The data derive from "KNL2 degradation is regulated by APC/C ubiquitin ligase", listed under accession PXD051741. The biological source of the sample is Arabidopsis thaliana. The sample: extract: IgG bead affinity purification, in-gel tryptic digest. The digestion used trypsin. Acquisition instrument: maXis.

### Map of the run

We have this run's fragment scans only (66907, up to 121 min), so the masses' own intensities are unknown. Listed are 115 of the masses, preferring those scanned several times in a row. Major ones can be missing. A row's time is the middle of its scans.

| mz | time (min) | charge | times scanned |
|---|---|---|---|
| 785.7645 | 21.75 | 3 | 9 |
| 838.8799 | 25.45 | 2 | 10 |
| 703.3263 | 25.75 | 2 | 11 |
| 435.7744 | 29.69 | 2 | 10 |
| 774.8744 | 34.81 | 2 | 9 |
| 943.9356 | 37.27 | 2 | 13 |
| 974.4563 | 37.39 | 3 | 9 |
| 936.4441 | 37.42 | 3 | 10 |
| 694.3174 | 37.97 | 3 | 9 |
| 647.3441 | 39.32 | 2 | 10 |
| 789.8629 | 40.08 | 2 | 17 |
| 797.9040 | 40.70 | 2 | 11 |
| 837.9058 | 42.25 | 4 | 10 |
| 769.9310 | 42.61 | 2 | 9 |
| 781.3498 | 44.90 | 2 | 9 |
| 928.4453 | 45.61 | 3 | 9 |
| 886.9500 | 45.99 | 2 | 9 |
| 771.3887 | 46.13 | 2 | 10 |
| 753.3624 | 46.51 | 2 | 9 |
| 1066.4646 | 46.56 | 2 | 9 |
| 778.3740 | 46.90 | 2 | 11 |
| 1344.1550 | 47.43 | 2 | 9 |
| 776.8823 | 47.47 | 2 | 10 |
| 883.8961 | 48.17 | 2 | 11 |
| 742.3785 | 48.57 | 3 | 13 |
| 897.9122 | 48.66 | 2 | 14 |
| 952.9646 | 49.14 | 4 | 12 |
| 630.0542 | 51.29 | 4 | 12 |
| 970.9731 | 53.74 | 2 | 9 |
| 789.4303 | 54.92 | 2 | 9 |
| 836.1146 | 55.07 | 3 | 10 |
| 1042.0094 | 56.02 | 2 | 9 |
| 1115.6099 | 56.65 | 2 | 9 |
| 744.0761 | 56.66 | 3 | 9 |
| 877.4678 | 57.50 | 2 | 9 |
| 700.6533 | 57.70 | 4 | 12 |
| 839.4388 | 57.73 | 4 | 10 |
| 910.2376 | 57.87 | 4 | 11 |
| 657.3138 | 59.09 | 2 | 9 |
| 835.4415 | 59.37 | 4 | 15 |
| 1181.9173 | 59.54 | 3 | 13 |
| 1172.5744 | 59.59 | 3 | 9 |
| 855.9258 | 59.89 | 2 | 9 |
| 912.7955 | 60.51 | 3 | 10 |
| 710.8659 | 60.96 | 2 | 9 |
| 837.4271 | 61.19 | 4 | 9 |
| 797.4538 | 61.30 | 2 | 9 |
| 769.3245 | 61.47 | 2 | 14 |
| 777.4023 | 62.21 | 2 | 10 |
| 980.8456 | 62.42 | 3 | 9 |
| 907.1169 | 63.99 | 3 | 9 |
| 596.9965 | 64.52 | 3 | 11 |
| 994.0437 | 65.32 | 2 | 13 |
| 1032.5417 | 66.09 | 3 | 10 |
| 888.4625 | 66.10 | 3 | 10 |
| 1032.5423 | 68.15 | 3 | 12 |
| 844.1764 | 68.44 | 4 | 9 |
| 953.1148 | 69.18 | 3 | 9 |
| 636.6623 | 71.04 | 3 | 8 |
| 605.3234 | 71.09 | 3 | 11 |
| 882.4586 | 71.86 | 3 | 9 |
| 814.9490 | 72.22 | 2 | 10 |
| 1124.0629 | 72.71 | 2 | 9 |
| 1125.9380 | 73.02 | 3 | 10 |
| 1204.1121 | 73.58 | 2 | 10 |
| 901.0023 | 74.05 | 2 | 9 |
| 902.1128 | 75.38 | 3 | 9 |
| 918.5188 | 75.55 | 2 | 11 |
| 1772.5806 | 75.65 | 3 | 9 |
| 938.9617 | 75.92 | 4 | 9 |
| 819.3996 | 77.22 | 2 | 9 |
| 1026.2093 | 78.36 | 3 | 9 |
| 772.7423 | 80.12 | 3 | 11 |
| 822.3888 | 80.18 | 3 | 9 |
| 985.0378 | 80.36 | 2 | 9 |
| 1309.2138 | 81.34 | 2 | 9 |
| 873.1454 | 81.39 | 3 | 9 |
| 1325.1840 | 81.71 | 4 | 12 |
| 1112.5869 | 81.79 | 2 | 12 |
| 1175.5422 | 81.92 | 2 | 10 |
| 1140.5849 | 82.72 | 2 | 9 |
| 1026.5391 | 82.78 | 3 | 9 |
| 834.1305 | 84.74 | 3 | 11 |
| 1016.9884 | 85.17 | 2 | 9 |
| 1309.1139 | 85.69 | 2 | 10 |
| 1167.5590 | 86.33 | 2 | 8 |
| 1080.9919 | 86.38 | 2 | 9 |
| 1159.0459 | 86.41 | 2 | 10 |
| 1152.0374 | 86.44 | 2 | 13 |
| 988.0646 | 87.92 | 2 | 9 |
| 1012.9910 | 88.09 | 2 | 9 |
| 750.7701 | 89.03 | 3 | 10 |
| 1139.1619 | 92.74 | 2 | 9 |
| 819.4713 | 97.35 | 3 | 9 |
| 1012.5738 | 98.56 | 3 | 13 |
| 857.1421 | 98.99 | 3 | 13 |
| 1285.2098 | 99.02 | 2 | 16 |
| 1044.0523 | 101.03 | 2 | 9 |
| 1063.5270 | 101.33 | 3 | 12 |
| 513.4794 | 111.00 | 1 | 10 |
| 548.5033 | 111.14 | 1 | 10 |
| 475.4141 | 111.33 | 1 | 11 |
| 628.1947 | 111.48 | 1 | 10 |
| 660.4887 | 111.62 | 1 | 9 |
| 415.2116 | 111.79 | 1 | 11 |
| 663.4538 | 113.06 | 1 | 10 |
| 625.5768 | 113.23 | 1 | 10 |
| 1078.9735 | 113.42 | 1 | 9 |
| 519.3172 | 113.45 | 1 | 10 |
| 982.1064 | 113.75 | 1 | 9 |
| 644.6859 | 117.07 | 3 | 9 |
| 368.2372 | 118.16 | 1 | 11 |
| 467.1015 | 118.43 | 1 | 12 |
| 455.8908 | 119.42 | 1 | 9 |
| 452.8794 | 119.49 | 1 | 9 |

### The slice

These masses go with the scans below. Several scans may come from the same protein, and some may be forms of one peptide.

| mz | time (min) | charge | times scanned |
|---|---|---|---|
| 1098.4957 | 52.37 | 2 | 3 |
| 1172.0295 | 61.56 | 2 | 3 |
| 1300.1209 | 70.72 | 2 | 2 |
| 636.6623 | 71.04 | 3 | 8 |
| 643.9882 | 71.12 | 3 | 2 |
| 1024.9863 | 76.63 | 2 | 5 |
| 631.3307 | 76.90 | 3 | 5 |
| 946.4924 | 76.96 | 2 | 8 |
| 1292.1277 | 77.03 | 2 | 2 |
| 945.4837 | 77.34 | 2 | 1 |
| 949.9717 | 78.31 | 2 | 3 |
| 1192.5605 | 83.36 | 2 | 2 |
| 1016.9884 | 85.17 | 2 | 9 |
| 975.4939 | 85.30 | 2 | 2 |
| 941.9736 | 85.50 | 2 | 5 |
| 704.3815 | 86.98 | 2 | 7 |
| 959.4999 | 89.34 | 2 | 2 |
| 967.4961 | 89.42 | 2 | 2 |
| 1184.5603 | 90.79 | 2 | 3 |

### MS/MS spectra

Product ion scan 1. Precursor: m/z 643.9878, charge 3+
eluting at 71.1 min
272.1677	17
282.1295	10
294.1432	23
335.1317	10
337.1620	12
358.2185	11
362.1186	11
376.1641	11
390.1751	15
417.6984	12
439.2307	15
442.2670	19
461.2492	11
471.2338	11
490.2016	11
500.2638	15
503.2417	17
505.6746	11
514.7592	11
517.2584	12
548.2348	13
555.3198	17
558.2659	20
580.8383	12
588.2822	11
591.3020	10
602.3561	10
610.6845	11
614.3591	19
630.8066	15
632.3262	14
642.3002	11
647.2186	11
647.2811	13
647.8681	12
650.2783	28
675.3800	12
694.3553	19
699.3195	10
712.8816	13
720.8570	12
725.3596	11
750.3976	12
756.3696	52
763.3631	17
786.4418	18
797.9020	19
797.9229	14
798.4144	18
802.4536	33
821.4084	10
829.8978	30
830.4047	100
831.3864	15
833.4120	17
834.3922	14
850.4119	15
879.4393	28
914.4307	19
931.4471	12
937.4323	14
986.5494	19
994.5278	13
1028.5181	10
Suggested sequence: ATVFATDAILAALM[Oxidation]C[Carbamidomethyl]APR + a sodium ion in place of a proton (+21.982 Da) (site open) [90%]
From: Eukaryotic translation initiation factor 3 subunit D (TIF3D1, P56820)
Annotation:
* 272.1677 = y2
* 417.6984 = y7++
* 503.2417 = y4
* 591.3020 = b6
* 650.2783 = y5
* 720.8570 = y13++
* 756.3696 = y14++
* 763.3631 = y6
* 797.9020 = y15-CH4SO++
* 829.8978 = y15++
* 834.3922 = y7
* 879.4393 = y16++

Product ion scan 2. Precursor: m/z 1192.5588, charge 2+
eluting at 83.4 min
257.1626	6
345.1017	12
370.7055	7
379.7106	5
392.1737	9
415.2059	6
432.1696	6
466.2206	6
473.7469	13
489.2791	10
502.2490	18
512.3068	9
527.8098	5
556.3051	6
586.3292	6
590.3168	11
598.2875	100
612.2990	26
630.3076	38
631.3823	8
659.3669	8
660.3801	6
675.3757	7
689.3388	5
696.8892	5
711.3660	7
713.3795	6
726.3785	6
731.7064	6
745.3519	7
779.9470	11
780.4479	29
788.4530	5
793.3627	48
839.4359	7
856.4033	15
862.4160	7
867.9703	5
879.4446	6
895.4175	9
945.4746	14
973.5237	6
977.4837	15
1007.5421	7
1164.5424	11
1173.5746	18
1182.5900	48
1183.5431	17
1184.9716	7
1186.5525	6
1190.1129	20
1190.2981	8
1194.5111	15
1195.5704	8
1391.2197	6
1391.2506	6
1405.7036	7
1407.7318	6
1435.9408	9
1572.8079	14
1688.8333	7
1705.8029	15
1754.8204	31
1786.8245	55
Suggested sequence: SSVDIQPEWNM[Oxidation]LEQIPFSTF [90%]
From: Eukaryotic translation initiation factor 3 subunit D (TIF3D1, P56820)
Annotation:
* 502.2490 = b5
* 598.2875 = y5
* 612.2990 = b6-H2O
* 630.3076 = b6
* 711.3660 = y6
* 839.4359 = y7
* 856.4033 = b8
* 1183.5431 = parent-H2O++
* 1754.8204 = y14
* 1786.8245 = b15

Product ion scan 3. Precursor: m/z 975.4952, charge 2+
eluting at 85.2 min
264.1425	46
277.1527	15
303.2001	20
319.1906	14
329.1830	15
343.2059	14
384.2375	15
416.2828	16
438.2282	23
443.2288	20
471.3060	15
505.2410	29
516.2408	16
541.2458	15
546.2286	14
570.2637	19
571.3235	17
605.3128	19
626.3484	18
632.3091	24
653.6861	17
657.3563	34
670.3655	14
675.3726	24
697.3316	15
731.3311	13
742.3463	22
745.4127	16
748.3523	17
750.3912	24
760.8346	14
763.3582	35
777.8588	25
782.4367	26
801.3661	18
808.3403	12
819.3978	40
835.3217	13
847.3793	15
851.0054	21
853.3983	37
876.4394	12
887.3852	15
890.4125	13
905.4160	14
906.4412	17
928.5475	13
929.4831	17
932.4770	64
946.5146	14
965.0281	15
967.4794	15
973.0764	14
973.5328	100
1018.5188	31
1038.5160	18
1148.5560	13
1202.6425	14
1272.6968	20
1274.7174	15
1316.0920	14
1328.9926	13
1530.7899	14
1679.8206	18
Suggested sequence: [Acetyl]-ATVFATDAILAALM[Oxidation]C[Carbamidomethyl]APR [40%]
From: Eukaryotic translation initiation factor 3 subunit D (TIF3D1, P56820), if the peptide is right
Annotation:
* 343.2059 = y3
* 443.2288 = b4-H2O
* 748.3523 = b7
* 763.3582 = y6
* 801.3661 = b8-H2O
* 819.3978 = b8
* 932.4770 = b9
* 1018.5188 = y9
* 1202.6425 = y11

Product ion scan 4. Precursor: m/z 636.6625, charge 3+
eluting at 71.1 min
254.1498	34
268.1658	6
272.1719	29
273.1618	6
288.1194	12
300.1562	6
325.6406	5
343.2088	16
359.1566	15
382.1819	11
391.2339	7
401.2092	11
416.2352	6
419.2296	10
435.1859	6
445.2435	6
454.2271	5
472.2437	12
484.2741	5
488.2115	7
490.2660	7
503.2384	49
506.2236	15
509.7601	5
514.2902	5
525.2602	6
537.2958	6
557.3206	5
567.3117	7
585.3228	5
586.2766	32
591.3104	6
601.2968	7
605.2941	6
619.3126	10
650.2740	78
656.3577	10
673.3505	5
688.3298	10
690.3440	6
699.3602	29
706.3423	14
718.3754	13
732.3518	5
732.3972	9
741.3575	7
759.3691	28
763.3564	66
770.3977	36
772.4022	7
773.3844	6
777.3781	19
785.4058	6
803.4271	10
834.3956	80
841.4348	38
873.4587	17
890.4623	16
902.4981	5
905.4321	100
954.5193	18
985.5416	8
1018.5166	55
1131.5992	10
Compared with scan 1, this peptide measures about 21.98 Da lighter. Recurring here: scan 1's b6, y2, y4, y5, y6 and y7.
Suggested sequence: ATVFATDAILAALM[Oxidation]C[Carbamidomethyl]APR [99%]
From: Eukaryotic translation initiation factor 3 subunit D (TIF3D1, P56820)
Annotation:
* 254.1498 = b3-H2O
* 272.1719 = y2
* 288.1194 = internal ATD
* 300.1562 = internal DAI
* 325.6406 = y5++
* 343.2088 = y3
* 359.1566 = internal ATDA
* 382.1819 = y6++
* 391.2339 = a4
* 419.2296 = b4
* 435.1859 = internal FATD
* 490.2660 = b5
* 503.2384 = y4
* 509.7601 = y9++
* 586.2766 = y5-CH4SO
* 591.3104 = b6
* 650.2740 = y5
* 688.3298 = b7-H2O
* 699.3602 = y6-CH4SO
* 706.3423 = b7
* 759.3691 = b8-H2O
* 763.3564 = y6
* 770.3977 = y7-CH4SO
* 777.3781 = b8
* 834.3956 = y7
* 841.4348 = y8-CH4SO
* 890.4623 = b9
* 905.4321 = y8
* 954.5193 = y9-CH4SO
* 985.5416 = b10-H2O
* 1018.5166 = y9
* 1131.5992 = y10

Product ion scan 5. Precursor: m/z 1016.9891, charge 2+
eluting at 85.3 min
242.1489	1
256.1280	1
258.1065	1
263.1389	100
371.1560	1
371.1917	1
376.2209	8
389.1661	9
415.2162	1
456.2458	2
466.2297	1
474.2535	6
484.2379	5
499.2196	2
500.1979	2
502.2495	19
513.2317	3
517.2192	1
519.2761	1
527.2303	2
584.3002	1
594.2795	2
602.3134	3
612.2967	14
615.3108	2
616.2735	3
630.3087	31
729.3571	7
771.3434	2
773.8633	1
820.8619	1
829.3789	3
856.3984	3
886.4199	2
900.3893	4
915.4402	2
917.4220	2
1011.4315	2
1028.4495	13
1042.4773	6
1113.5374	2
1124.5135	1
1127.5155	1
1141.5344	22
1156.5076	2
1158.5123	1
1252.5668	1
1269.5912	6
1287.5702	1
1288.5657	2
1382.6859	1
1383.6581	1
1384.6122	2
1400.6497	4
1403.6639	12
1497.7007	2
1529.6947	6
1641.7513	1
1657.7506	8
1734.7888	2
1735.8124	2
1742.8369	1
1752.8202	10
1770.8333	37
Compared with scan 2, this peptide measures about 351.14 Da lighter. Recurring here: scan 2's b5, b6 and b8. Shifted by that mass: scan 2's y14 to 1403.6639 (y11 here).
Suggested sequence: SSVDIQPEWNMLEQIPF [99%]
From: Eukaryotic translation initiation factor 3 subunit D (TIF3D1, P56820)
Annotation:
* 242.1489 = internal IQ
* 256.1280 = b3-H2O
* 258.1065 = internal EQ
* 263.1389 = y2
* 371.1560 = b4-H2O
* 371.1917 = internal LEQ
* 376.2209 = y3
* 389.1661 = b4
* 415.2162 = internal SVDI
* 456.2458 = internal VDIQ
* 474.2535 = a5
* 484.2379 = b5-H2O
* 502.2495 = b5
* 602.3134 = a6
* 612.2967 = b6-H2O
* 615.3108 = y5-H2O
* 630.3087 = b6
* 771.3434 = internal PEWNML
* 856.3984 = b8
* 1042.4773 = b9
* 1287.5702 = b11
* 1400.6497 = b12
* 1403.6639 = y11
* 1529.6947 = b13
* 1657.7506 = b14
* 1742.8369 = a15
* 1752.8202 = b15-H2O
* 1770.8333 = b15

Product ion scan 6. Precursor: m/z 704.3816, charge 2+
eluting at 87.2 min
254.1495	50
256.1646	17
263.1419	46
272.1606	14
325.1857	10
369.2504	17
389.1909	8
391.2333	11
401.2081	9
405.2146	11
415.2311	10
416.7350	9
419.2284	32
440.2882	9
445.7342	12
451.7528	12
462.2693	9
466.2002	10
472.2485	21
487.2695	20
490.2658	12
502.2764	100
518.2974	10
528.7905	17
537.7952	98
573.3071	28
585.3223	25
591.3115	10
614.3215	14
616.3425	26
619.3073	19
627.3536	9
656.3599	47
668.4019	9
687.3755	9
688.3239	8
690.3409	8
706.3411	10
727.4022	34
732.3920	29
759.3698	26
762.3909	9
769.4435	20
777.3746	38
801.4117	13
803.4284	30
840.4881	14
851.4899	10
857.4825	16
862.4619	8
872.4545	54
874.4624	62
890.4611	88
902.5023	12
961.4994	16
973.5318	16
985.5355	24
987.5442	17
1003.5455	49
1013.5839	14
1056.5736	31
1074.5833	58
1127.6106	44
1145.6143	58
Relative to scan 4, the neutral mass is about 500.22 Da lighter. The peaks in common include that scan's b4, b5, b6, b7, b8 and b9. Moved by the same mass: scan 4's y6 to 263.1419 (y2 here), y8 to 405.2146 (y4 here), y9 to 518.2974 (y5 here).
Suggested sequence: ATVFATDAILAALM [99%]
From: Eukaryotic translation initiation factor 3 subunit D (TIF3D1, P56820)
Annotation:
* 254.1495 = b3-H2O
* 256.1646 = internal LAA
* 263.1419 = y2
* 272.1606 = b3
* 369.2504 = internal AILA
* 391.2333 = a4
* 405.2146 = y4
* 419.2284 = b4
* 462.2693 = a5
* 490.2658 = b5
* 518.2974 = y5
* 573.3071 = b6-H2O
* 591.3115 = b6
* 688.3239 = b7-H2O
* 706.3411 = b7
* 759.3698 = b8-H2O
* 777.3746 = b8
* 862.4619 = a9
* 872.4545 = b9-H2O
* 890.4611 = b9
* 985.5355 = b10-H2O
* 1003.5455 = b10
* 1056.5736 = b11-H2O
* 1074.5833 = b11
* 1127.6106 = b12-H2O
* 1145.6143 = b12

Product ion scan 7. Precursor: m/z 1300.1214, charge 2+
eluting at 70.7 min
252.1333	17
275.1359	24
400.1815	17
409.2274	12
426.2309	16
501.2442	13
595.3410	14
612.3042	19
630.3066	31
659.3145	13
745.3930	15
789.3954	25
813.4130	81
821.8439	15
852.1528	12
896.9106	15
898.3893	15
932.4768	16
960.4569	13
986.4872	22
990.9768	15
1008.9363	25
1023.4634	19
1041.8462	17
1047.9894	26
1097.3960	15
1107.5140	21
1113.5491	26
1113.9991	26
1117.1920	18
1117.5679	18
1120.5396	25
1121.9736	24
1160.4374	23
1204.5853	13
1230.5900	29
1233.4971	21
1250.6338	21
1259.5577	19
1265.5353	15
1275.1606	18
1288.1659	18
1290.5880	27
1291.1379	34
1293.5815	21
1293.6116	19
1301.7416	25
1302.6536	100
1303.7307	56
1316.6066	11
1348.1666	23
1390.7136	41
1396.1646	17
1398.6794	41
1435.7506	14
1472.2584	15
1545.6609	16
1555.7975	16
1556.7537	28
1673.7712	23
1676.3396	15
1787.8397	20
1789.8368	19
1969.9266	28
Relative to scan 2, the neutral mass is about 215.13 Da heavier. Shared peaks include scan 2's b6. Moved by the same mass: that scan's y5 to 813.4130 (y7 here), y14 to 1969.9266 (y16 here).
Suggested sequence: SSVDIQPEWNM[Oxidation]LEQIPFSTFSK [60%]
From: Eukaryotic translation initiation factor 3 subunit D (TIF3D1, P56820), if the peptide is right
Annotation:
* 612.3042 = b6-H2O
* 630.3066 = b6
* 813.4130 = y7
* 1204.5853 = y20-NH3++
* 1545.6609 = b13
* 1969.9266 = y16

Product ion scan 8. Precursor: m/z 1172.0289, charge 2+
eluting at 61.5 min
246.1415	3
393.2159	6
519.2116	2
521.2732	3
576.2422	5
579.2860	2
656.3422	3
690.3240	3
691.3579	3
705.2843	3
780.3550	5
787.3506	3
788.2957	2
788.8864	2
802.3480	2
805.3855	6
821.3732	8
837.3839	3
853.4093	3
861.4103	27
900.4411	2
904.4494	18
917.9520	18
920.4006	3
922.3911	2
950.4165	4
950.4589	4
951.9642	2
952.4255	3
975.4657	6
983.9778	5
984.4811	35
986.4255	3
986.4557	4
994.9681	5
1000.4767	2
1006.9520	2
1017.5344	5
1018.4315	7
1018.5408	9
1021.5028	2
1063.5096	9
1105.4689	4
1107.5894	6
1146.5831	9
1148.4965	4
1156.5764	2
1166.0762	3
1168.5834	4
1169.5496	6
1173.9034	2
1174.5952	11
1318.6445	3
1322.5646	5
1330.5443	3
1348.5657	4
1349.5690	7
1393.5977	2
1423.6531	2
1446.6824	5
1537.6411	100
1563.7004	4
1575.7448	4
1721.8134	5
Suggested sequence: FAIDEGFGLASSGGNPDEDAAFR [90%]
From: Eukaryotic translation initiation factor 3 subunit D (TIF3D1, P56820)
Annotation:
* 579.2860 = y5
* 690.3240 = y6-H2O
* 780.3550 = b7
* 837.3839 = b8
* 920.4006 = y8
* 950.4589 = b9
* 1021.5028 = b10
* 1148.4965 = y11
* 1322.5646 = y13
* 1393.5977 = y14
* 1423.6531 = b15
* 1563.7004 = y16

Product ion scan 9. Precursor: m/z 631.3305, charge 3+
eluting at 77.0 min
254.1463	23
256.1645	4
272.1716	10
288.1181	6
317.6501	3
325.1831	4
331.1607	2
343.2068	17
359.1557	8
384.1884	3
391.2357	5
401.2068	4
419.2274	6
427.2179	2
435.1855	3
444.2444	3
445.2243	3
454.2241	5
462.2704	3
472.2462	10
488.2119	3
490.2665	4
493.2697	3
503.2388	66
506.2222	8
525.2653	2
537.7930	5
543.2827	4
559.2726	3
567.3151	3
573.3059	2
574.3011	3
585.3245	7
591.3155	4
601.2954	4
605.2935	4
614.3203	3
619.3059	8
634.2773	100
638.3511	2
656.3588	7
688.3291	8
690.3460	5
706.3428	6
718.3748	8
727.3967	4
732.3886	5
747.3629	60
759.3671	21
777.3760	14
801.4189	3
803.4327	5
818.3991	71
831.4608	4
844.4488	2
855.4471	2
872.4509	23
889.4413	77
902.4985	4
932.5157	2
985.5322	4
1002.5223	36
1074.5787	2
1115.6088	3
Compared with scan 4, this peptide measures about 16.00 Da lighter. Recurring here: that scan's b4, b5, b6, b7, b8, y2, y3 and y4. Shifted by that mass: that scan's y5 to 634.2773, y6 to 747.3629, y7 to 818.3991, y8 to 889.4413, y9 to 1002.5223.
Suggested sequence: ATVFATDAILAALMC[Carbamidomethyl]APR [99%]
From: Eukaryotic translation initiation factor 3 subunit D (TIF3D1, P56820)
Annotation:
* 254.1463 = b3-H2O
* 256.1645 = internal LAA
* 272.1716 = y2
* 288.1181 = internal ATD
* 343.2068 = y3
* 359.1557 = internal ATDA
* 391.2357 = a4
* 419.2274 = b4
* 435.1855 = internal FATD
* 445.2243 = y8++
* 462.2704 = a5
* 472.2462 = b5-H2O
* 490.2665 = b5
* 503.2388 = y4
* 573.3059 = b6-H2O
* 591.3155 = b6
* 634.2773 = y5
* 688.3291 = b7-H2O
* 706.3428 = b7
* 747.3629 = y6
* 759.3671 = b8-H2O
* 777.3760 = b8
* 818.3991 = y7
* 872.4509 = b9-H2O
* 889.4413 = y8
* 985.5322 = b10-H2O
* 1002.5223 = y9
* 1074.5787 = b11
* 1115.6088 = y10

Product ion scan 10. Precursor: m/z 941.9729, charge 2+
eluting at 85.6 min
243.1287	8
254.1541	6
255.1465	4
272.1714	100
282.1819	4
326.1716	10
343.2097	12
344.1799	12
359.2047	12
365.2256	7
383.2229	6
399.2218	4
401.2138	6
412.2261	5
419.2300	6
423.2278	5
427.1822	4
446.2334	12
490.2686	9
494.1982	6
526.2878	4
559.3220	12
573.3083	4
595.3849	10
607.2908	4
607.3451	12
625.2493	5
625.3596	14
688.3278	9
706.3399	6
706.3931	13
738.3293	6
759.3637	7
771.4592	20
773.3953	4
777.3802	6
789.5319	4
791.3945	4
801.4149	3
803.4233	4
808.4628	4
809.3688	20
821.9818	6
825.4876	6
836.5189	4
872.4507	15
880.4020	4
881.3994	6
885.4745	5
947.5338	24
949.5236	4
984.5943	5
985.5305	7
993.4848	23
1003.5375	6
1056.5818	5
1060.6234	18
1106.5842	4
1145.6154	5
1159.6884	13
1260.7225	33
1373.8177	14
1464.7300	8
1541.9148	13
Relative to scan 9, this peptide measures about 9.04 Da lighter. Recurring here: that scan's b4, b5, b7, b8, y2 and y3. Shifted by that mass: scan 9's y4 to 494.1982, y5 to 625.2493, y6 to 738.3293, y7 to 809.3688, y8 to 880.4020.
Suggested sequence: ATVFATDAILAALMC[Trioxidation]APR [90%]
From: Eukaryotic translation initiation factor 3 subunit D (TIF3D1, P56820)
Annotation:
* 254.1541 = b3-H2O
* 255.1465 = y2-NH3
* 272.1714 = y2
* 343.2097 = y3
* 401.2138 = b4-H2O
* 419.2300 = b4
* 490.2686 = b5
* 494.1982 = y4
* 573.3083 = b6-H2O
* 625.2493 = y5
* 688.3278 = b7-H2O
* 706.3399 = b7
* 738.3293 = y6
* 759.3637 = b8-H2O
* 777.3802 = b8
* 809.3688 = y7
* 872.4507 = b9-H2O
* 880.4020 = y8
* 985.5305 = b10-H2O
* 993.4848 = y9
* 1003.5375 = b10
* 1056.5818 = b11-H2O
* 1106.5842 = y10
* 1145.6154 = b12
* 1464.7300 = y14

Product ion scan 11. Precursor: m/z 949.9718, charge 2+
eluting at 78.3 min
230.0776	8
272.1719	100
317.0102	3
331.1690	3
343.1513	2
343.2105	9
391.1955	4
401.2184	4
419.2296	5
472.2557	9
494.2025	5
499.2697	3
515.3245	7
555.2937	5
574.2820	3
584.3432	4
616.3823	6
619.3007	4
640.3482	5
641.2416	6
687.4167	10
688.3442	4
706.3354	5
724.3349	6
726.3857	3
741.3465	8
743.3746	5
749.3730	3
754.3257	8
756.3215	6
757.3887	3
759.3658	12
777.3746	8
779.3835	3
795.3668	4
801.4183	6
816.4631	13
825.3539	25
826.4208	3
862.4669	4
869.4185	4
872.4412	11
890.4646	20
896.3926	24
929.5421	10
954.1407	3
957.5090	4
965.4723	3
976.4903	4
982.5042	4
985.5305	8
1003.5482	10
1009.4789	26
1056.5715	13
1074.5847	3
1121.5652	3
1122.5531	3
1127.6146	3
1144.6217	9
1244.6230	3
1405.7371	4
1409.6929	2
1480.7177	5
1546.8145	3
Compared with scan 4, this peptide measures about 9.04 Da lighter. Shared peaks include scan 4's b4, b7, b8, b9, y2 and y3. Moved by the same mass: scan 4's y4 to 494.2025, y5 to 641.2416, y6 to 754.3257, y7 to 825.3539, y8 to 896.3926.
Suggested sequence: ATVFATDAILAALM[Oxidation]C[Trioxidation]APR [90%]
From: Eukaryotic translation initiation factor 3 subunit D (TIF3D1, P56820)
Annotation:
* 272.1719 = y2
* 343.2105 = y3
* 401.2184 = b4-H2O
* 419.2296 = b4
* 472.2557 = b5-H2O
* 494.2025 = y4
* 641.2416 = y5
* 706.3354 = b7
* 754.3257 = y6
* 759.3658 = b8-H2O
* 777.3746 = b8
* 825.3539 = y7
* 862.4669 = a9
* 872.4412 = b9-H2O
* 890.4646 = b9
* 896.3926 = y8
* 985.5305 = b10-H2O
* 1003.5482 = b10
* 1009.4789 = y9
* 1056.5715 = b11-H2O
* 1074.5847 = b11
* 1122.5531 = y10
* 1127.6146 = b12-H2O
* 1405.7371 = b14
* 1409.6929 = y13
* 1480.7177 = y14

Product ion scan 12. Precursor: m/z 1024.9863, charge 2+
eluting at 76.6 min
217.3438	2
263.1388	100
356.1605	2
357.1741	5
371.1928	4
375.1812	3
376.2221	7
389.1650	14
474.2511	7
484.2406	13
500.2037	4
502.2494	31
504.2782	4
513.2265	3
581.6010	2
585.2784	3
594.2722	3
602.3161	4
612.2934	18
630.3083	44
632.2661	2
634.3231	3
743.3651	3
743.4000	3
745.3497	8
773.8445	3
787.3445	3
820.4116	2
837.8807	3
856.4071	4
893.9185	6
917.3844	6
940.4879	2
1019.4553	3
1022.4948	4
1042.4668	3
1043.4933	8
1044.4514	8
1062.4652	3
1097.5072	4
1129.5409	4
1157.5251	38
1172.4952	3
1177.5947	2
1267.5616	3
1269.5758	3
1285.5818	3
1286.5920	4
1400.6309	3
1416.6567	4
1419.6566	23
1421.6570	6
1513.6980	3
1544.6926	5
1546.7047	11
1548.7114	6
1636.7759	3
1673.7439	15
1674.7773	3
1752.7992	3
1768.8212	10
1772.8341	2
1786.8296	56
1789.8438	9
Relative to scan 5, this peptide measures about 15.99 Da heavier. Recurring here: that scan's b4, b5, b6, b8, y2 and y3. Shifted by that mass: that scan's b14 to 1673.7439, b15 to 1786.8296, y11 to 1419.6566.
Suggested sequence: SSVDIQPEWNM[Oxidation]LEQIPF [99%]
From: Eukaryotic translation initiation factor 3 subunit D (TIF3D1, P56820)
Annotation:
* 263.1388 = y2
* 357.1741 = internal DIQ
* 371.1928 = internal LEQ
* 376.2221 = y3
* 389.1650 = b4
* 474.2511 = a5
* 484.2406 = b5-H2O
* 502.2494 = b5
* 504.2782 = y4
* 602.3161 = a6
* 612.2934 = b6-H2O
* 630.3083 = b6
* 787.3445 = internal PEWNM[Oxidation]L
* 856.4071 = b8
* 1419.6566 = y11
* 1673.7439 = b14
* 1768.8212 = b15-H2O
* 1786.8296 = b15

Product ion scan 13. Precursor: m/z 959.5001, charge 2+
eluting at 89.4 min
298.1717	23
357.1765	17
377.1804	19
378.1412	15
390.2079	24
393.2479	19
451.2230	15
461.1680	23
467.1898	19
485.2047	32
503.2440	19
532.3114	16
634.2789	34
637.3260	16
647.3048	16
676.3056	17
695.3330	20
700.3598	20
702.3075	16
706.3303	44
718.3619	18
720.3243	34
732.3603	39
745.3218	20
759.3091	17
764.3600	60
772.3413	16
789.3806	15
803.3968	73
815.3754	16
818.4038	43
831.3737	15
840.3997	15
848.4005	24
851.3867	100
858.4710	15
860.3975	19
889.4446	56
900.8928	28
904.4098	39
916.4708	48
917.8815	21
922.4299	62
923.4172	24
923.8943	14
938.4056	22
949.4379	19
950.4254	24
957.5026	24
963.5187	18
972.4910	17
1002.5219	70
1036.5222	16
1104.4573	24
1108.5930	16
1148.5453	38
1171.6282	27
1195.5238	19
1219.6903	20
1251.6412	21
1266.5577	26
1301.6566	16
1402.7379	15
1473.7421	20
Against scan 9, this peptide measures about 26.02 Da heavier. Recurring here: that scan's y4, y5, y7, y8 and y9. Shifted by that mass: that scan's b7 to 732.3603, b8 to 803.3968.
Suggested sequence: [Delta:H(2)C(2)]-ATVFATDAILAALMC[Carbamidomethyl]APR [90%]
From: Eukaryotic translation initiation factor 3 subunit D (TIF3D1, P56820)
Annotation:
* 298.1717 = b3
* 503.2440 = y4
* 634.2789 = y5
* 732.3603 = b7
* 803.3968 = b8
* 818.4038 = y7
* 889.4446 = y8
* 916.4708 = b9
* 1002.5219 = y9
* 1171.6282 = b12
* 1301.6566 = y12
* 1402.7379 = y13
* 1473.7421 = y14

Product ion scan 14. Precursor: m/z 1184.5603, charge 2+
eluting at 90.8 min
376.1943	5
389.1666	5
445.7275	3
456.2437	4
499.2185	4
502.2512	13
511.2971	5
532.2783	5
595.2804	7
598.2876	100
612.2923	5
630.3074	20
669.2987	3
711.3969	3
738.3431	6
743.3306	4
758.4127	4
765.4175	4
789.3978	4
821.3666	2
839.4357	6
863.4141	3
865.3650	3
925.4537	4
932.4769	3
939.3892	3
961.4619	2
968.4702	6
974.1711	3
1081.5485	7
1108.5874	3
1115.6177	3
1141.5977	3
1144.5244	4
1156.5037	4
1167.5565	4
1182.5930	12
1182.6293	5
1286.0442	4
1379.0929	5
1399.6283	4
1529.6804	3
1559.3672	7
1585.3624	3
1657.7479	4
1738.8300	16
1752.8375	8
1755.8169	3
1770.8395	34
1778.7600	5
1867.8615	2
Relative to scan 2, the neutral mass is about 16.00 Da lighter. The peaks in common include that scan's b5, b6, y5 and y7. Moved by the same mass: that scan's b15 to 1770.8395, y14 to 1738.8300.
Suggested sequence: SSVDIQPEWNMLEQIPFSTF [90%]
From: Eukaryotic translation initiation factor 3 subunit D (TIF3D1, P56820)
Annotation:
* 389.1666 = b4
* 456.2437 = internal VDIQ
* 502.2512 = b5
* 598.2876 = y5
* 612.2923 = b6-H2O
* 630.3074 = b6
* 839.4357 = y7
* 968.4702 = y8
* 1081.5485 = y9
* 1529.6804 = b13
* 1657.7479 = b14
* 1738.8300 = y14
* 1752.8375 = b15-H2O
* 1770.8395 = b15
* 1867.8615 = b16

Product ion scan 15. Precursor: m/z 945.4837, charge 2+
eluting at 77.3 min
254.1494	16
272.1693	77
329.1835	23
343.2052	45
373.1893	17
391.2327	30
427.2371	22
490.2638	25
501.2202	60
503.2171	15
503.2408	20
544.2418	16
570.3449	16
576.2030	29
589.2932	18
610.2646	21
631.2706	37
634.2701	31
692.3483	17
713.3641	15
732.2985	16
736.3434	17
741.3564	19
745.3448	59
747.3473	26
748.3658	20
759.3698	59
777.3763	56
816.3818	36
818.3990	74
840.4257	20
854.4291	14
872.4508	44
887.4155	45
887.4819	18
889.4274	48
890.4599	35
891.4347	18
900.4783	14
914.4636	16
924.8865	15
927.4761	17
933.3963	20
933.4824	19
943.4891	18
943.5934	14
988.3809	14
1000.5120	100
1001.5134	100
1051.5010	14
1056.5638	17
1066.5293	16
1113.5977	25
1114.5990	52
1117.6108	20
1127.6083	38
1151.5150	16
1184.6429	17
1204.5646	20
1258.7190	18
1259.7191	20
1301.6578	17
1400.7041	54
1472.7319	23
Suggested sequence: no reliable match

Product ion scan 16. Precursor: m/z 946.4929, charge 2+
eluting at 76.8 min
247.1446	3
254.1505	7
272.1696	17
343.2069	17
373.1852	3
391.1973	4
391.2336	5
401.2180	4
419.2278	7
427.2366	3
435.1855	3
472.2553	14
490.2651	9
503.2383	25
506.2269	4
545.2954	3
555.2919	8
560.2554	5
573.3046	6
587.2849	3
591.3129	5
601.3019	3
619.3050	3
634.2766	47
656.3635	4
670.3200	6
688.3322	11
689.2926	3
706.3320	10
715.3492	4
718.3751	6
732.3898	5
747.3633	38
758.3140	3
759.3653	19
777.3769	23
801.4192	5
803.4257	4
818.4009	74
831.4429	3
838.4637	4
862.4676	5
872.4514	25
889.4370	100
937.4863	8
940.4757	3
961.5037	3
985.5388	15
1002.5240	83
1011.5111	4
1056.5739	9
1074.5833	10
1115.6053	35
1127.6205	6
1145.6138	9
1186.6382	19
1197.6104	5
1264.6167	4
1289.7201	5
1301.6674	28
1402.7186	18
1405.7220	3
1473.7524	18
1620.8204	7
The same neutral mass as scan 9, in a different charge state and at about the same time. Shared peaks include scan 9's y3, y4, y5, y6, y7, y8, y9 and y10.
Suggested sequence: ATVFATDAILAALMC[Carbamidomethyl]APR [99%]
From: Eukaryotic translation initiation factor 3 subunit D (TIF3D1, P56820)
Annotation:
* 247.1446 = internal VF
* 254.1505 = b3-H2O
* 272.1696 = y2
* 343.2069 = y3
* 391.2336 = a4
* 401.2180 = b4-H2O
* 419.2278 = b4
* 435.1855 = internal FATD
* 472.2553 = b5-H2O
* 490.2651 = b5
* 503.2383 = y4
* 573.3046 = b6-H2O
* 591.3129 = b6
* 634.2766 = y5
* 688.3322 = b7-H2O
* 706.3320 = b7
* 747.3633 = y6
* 759.3653 = b8-H2O
* 777.3769 = b8
* 818.4009 = y7
* 872.4514 = b9-H2O
* 889.4370 = y8
* 937.4863 = parent-H2O++
* 985.5388 = b10-H2O
* 1002.5240 = y9
* 1056.5739 = b11-H2O
* 1074.5833 = b11
* 1115.6053 = y10
* 1145.6138 = b12
* 1186.6382 = y11
* 1301.6674 = y12
* 1402.7186 = y13
* 1473.7524 = y14
* 1620.8204 = b16

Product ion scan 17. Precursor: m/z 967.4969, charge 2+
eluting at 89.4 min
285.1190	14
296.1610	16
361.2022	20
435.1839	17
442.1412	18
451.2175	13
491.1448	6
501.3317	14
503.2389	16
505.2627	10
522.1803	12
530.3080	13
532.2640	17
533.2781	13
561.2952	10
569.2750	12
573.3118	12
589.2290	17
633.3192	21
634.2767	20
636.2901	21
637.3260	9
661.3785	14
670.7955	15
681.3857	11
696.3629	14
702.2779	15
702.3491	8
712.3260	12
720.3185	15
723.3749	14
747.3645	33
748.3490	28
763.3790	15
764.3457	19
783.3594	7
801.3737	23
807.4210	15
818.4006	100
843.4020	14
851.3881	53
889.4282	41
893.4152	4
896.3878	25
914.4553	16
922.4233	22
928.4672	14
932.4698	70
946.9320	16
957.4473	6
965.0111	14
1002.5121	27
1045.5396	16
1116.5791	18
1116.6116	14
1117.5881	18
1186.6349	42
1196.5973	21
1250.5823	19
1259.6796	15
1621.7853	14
Suggested sequence: [Acetyl]-ATVFATDAILAALMC[Carbamidomethyl]APR [30%]
From: Eukaryotic translation initiation factor 3 subunit D (TIF3D1, P56820), if the peptide is right
Annotation:
* 296.1610 = b3-H2O
* 435.1839 = internal FATD
* 503.2389 = y4
* 532.2640 = b5
* 633.3192 = b6
* 634.2767 = y5
* 747.3645 = y6
* 748.3490 = b7
* 801.3737 = b8-H2O
* 818.4006 = y7
* 889.4282 = y8
* 914.4553 = b9-H2O
* 932.4698 = b9
* 1002.5121 = y9
* 1045.5396 = b10
* 1116.5791 = b11
* 1117.5881 = b11 isotope
* 1186.6349 = y11

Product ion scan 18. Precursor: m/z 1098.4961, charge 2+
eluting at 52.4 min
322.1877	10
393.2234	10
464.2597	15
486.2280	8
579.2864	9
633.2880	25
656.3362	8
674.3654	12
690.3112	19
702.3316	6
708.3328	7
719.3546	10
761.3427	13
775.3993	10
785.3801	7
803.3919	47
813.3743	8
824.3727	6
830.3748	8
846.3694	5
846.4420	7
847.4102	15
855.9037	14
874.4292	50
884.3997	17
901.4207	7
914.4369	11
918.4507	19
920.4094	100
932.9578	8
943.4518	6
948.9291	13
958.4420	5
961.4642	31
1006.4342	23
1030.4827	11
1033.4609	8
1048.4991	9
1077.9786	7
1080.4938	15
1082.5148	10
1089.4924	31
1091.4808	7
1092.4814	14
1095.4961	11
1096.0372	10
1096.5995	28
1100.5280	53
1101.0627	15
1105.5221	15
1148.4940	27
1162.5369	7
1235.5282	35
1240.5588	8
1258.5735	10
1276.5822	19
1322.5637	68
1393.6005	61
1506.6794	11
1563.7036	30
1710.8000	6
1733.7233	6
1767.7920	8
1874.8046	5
Compared with scan 8, the neutral mass is about 147.07 Da lighter. Shared peaks include scan 8's y5, y8, y11, y13, y14 and y16. Shifted by that mass: that scan's b7 to 633.2880 (b6 here), b8 to 690.3112 (b7 here), b9 to 803.3919 (b8 here), b10 to 874.4292 (b9 here), b15 to 1276.5822 (b14 here).
Suggested sequence: AIDEGFGLASSGGNPDEDAAFR [99%]
From: Eukaryotic translation initiation factor 3 subunit D (TIF3D1, P56820)
Annotation:
* 322.1877 = y2
* 393.2234 = y3
* 464.2597 = y4
* 579.2864 = y5
* 633.2880 = b6
* 690.3112 = b7
* 708.3328 = y6
* 775.3993 = a8
* 785.3801 = b8-H2O
* 803.3919 = b8
* 874.4292 = b9
* 884.3997 = y18++
* 920.4094 = y8
* 943.4518 = b10-H2O
* 948.9291 = y19++
* 961.4642 = b10
* 1006.4342 = y20++
* 1030.4827 = b11-H2O
* 1048.4991 = b11
* 1089.4924 = parent-H2O++
* 1091.4808 = y10
* 1105.5221 = b12
* 1148.4940 = y11
* 1162.5369 = b13
* 1235.5282 = y12
* 1258.5735 = b14-H2O
* 1276.5822 = b14
* 1322.5637 = y13
* 1393.6005 = y14
* 1506.6794 = y15
* 1563.7036 = y16
* 1767.7920 = y18
* 1874.8046 = b20

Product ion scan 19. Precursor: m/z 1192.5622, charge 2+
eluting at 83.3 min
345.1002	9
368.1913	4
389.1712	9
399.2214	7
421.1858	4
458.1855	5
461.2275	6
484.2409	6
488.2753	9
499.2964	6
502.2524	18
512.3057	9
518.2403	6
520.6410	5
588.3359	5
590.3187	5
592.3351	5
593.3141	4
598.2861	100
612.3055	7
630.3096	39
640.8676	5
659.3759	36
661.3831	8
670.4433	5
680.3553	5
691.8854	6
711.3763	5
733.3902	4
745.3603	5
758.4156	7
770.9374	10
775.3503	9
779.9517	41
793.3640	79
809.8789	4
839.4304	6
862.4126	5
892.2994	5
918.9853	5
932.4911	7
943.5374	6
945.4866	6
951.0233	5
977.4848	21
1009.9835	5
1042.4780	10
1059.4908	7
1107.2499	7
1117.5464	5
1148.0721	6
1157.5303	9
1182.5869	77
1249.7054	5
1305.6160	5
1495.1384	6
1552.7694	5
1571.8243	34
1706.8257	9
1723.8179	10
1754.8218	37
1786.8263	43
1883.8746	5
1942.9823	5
Same precursor as scan 2 and at about the same time. The peaks in common include scan 2's b5, b6, b15, y5, y6, y7 and y14.
Suggested sequence: SSVDIQPEWNM[Oxidation]LEQIPFSTF [90%]
From: Eukaryotic translation initiation factor 3 subunit D (TIF3D1, P56820)
Annotation:
* 389.1712 = b4
* 484.2409 = b5-H2O
* 502.2524 = b5
* 598.2861 = y5
* 612.3055 = b6-H2O
* 630.3096 = b6
* 711.3763 = y6
* 839.4304 = y7
* 1042.4780 = b9
* 1754.8218 = y14
* 1786.8263 = b15
* 1883.8746 = b16

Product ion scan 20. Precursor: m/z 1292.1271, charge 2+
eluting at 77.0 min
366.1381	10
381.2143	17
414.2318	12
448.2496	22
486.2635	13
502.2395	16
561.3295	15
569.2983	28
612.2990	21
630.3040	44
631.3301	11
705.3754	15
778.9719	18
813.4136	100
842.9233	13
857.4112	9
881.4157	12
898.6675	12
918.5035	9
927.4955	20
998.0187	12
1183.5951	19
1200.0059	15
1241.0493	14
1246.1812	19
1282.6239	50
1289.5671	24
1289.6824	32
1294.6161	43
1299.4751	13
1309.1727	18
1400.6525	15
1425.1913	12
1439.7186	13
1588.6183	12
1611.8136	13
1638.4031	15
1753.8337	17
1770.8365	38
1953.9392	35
Against scan 14, this peptide measures about 215.13 Da heavier. Shared peaks include scan 14's b6 and b15. Moved by the same mass: scan 14's y5 to 813.4136 (y7 here), y8 to 1183.5951 (y10 here), y14 to 1953.9392 (y16 here).
Suggested sequence: SSVDIQPEWNMLEQIPFSTFSK [60%]
From: Eukaryotic translation initiation factor 3 subunit D (TIF3D1, P56820), if the peptide is right
Annotation:
* 381.2143 = y3
* 569.2983 = y5
* 612.2990 = b6-H2O
* 630.3040 = b6
* 813.4136 = y7
* 1183.5951 = y10
* 1400.6525 = b12
* 1770.8365 = b15
* 1953.9392 = y16

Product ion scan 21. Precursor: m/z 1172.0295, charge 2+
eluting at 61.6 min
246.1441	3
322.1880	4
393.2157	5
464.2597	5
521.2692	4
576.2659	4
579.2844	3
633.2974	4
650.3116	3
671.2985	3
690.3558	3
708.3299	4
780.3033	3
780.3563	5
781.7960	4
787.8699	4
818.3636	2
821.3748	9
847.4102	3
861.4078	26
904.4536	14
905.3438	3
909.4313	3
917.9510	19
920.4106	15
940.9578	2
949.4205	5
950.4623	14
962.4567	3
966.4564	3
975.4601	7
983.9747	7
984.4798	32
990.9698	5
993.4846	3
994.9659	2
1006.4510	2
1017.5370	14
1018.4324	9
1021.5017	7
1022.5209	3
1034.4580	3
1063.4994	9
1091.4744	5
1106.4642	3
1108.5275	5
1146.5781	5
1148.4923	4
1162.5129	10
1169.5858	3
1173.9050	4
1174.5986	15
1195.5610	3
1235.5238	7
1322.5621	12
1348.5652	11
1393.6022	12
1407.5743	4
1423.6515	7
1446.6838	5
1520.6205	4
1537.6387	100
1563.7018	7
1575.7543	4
The same precursor as scan 8 and at about the same time. The peaks in common include that scan's b10, b15, y5, y8, y11, y13, y14 and y16.
Suggested sequence: FAIDEGFGLASSGGNPDEDAAFR [99%]
From: Eukaryotic translation initiation factor 3 subunit D (TIF3D1, P56820)
Annotation:
* 322.1880 = y2
* 464.2597 = y4
* 576.2659 = b5
* 579.2844 = y5
* 708.3299 = y6
* 780.3563 = b7
* 920.4106 = y8
* 950.4623 = b9
* 1021.5017 = b10
* 1034.4580 = y9
* 1091.4744 = y10
* 1108.5275 = b11
* 1148.4923 = y11
* 1195.5610 = b12
* 1235.5238 = y12
* 1322.5621 = y13
* 1393.6022 = y14
* 1423.6515 = b15
* 1563.7018 = y16

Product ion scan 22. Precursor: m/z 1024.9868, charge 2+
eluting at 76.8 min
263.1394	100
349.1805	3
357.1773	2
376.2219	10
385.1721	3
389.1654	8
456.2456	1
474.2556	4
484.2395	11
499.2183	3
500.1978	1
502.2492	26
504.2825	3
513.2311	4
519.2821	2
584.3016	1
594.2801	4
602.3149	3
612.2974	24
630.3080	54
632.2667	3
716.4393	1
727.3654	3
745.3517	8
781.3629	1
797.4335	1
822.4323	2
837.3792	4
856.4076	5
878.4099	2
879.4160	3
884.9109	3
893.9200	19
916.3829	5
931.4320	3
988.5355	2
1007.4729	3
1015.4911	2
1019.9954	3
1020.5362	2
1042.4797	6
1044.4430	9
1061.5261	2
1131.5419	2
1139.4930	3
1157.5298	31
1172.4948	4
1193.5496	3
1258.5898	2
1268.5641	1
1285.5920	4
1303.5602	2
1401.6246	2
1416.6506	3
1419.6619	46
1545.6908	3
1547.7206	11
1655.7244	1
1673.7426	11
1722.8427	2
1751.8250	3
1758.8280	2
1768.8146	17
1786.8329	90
The same precursor as scan 12 and at about the same time. Recurring here: that scan's b6, b8, b14, b15, y2, y3, y4 and y11.
Suggested sequence: SSVDIQPEWNM[Oxidation]LEQIPF [99%]
From: Eukaryotic translation initiation factor 3 subunit D (TIF3D1, P56820)
Annotation:
* 263.1394 = y2
* 357.1773 = internal DIQ
* 376.2219 = y3
* 389.1654 = b4
* 456.2456 = internal VDIQ
* 474.2556 = a5
* 484.2395 = b5-H2O
* 502.2492 = b5
* 504.2825 = y4
* 602.3149 = a6
* 612.2974 = b6-H2O
* 630.3080 = b6
* 727.3654 = b7
* 856.4076 = b8
* 1007.4729 = y8
* 1042.4797 = b9
* 1139.4930 = b10-NH3
* 1193.5496 = y9
* 1303.5602 = b11
* 1416.6506 = b12
* 1419.6619 = y11
* 1545.6908 = b13
* 1547.7206 = y12
* 1655.7244 = b14-H2O
* 1673.7426 = b14
* 1722.8427 = b15-CH4SO
* 1758.8280 = y14-NH3
* 1768.8146 = b15-H2O
* 1786.8329 = b15

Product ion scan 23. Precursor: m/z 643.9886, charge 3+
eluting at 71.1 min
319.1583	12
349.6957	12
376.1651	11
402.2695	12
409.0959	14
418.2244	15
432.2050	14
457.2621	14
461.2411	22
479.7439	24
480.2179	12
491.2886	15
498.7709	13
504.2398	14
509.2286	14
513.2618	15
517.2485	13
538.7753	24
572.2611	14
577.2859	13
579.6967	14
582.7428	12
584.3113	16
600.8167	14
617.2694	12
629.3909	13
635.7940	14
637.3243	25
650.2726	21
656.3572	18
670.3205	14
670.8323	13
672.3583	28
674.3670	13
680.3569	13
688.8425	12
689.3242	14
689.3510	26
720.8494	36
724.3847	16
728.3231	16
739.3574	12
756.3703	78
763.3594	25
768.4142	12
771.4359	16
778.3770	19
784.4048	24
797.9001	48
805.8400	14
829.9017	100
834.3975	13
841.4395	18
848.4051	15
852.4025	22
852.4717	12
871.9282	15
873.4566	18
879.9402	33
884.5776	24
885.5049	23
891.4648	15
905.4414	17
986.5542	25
Same precursor as scan 1 and at about the same time. The peaks in common include that scan's y5, y6, y7, y13++, y14++ and y15++.
Suggested sequence: ATVFATDAILAALM[Oxidation]C[Carbamidomethyl]APR and a sodium ion in place of a proton (+21.982 Da), position not fixed by the fragments [90%]
From: Eukaryotic translation initiation factor 3 subunit D (TIF3D1, P56820)
Annotation:
* 650.2726 = y5
* 670.3205 = y12++
* 720.8494 = y13++
* 728.3231 = b7
* 756.3703 = y14++
* 763.3594 = y6
* 797.9001 = y15-CH4SO++
* 829.9017 = y15++
* 834.3975 = y7
* 841.4395 = y8-CH4SO
* 905.4414 = y8

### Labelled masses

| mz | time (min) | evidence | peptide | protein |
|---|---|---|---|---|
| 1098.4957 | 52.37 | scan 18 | AIDEGFGLASSGGNPDEDAAFR | TIF3D1 |
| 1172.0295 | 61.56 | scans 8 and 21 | FAIDEGFGLASSGGNPDEDAAFR | TIF3D1 |
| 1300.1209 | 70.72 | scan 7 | SSVDIQPEWNM[Oxidation]LEQIPFSTFSK (uncertain) | TIF3D1, if the peptide is right |
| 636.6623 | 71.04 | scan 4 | ATVFATDAILAALM[Oxidation]C[Carbamidomethyl]APR | TIF3D1 |
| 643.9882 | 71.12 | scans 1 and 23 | ATVFATDAILAALM[Oxidation]C[Carbamidomethyl]APR plus a sodium ion in place of a proton (+21.982 Da), site not determined | TIF3D1 |
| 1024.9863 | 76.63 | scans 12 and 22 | SSVDIQPEWNM[Oxidation]LEQIPF | TIF3D1 |
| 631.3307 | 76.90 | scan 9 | ATVFATDAILAALMC[Carbamidomethyl]APR | TIF3D1 |
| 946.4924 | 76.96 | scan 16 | ATVFATDAILAALMC[Carbamidomethyl]APR | TIF3D1 |
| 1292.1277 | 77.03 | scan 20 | SSVDIQPEWNMLEQIPFSTFSK (uncertain) | TIF3D1, if the peptide is right |
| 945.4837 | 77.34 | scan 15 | unknown | - |
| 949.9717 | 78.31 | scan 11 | ATVFATDAILAALM[Oxidation]C[Trioxidation]APR | TIF3D1 |
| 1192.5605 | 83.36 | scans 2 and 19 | SSVDIQPEWNM[Oxidation]LEQIPFSTF | TIF3D1 |
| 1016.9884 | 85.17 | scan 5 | SSVDIQPEWNMLEQIPF | TIF3D1 |
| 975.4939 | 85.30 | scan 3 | [Acetyl]-ATVFATDAILAALM[Oxidation]C[Carbamidomethyl]APR (only a guess) | TIF3D1, if the peptide is right |
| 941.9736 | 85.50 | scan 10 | ATVFATDAILAALMC[Trioxidation]APR | TIF3D1 |
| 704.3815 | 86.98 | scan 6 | ATVFATDAILAALM | TIF3D1 |
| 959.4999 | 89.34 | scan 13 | [Delta:H(2)C(2)]-ATVFATDAILAALMC[Carbamidomethyl]APR | TIF3D1 |
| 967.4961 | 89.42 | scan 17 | [Acetyl]-ATVFATDAILAALMC[Carbamidomethyl]APR (only a guess) | TIF3D1, if the peptide is right |
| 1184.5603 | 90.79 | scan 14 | SSVDIQPEWNMLEQIPFSTF | TIF3D1 |

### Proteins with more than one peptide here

- Scans 1, 2, 4, 5, 6, 8, 9, 10, 11, 12, 13, 14, 16, 18, 19, 21, 22 and 23: 6 peptides of Eukaryotic translation initiation factor 3 subunit D (TIF3D1, P56820). These scans cover residues 89-111, 183-202 and 267-284 of its 591 residues. Scans 3, 7, 17 and 20 may belong here too.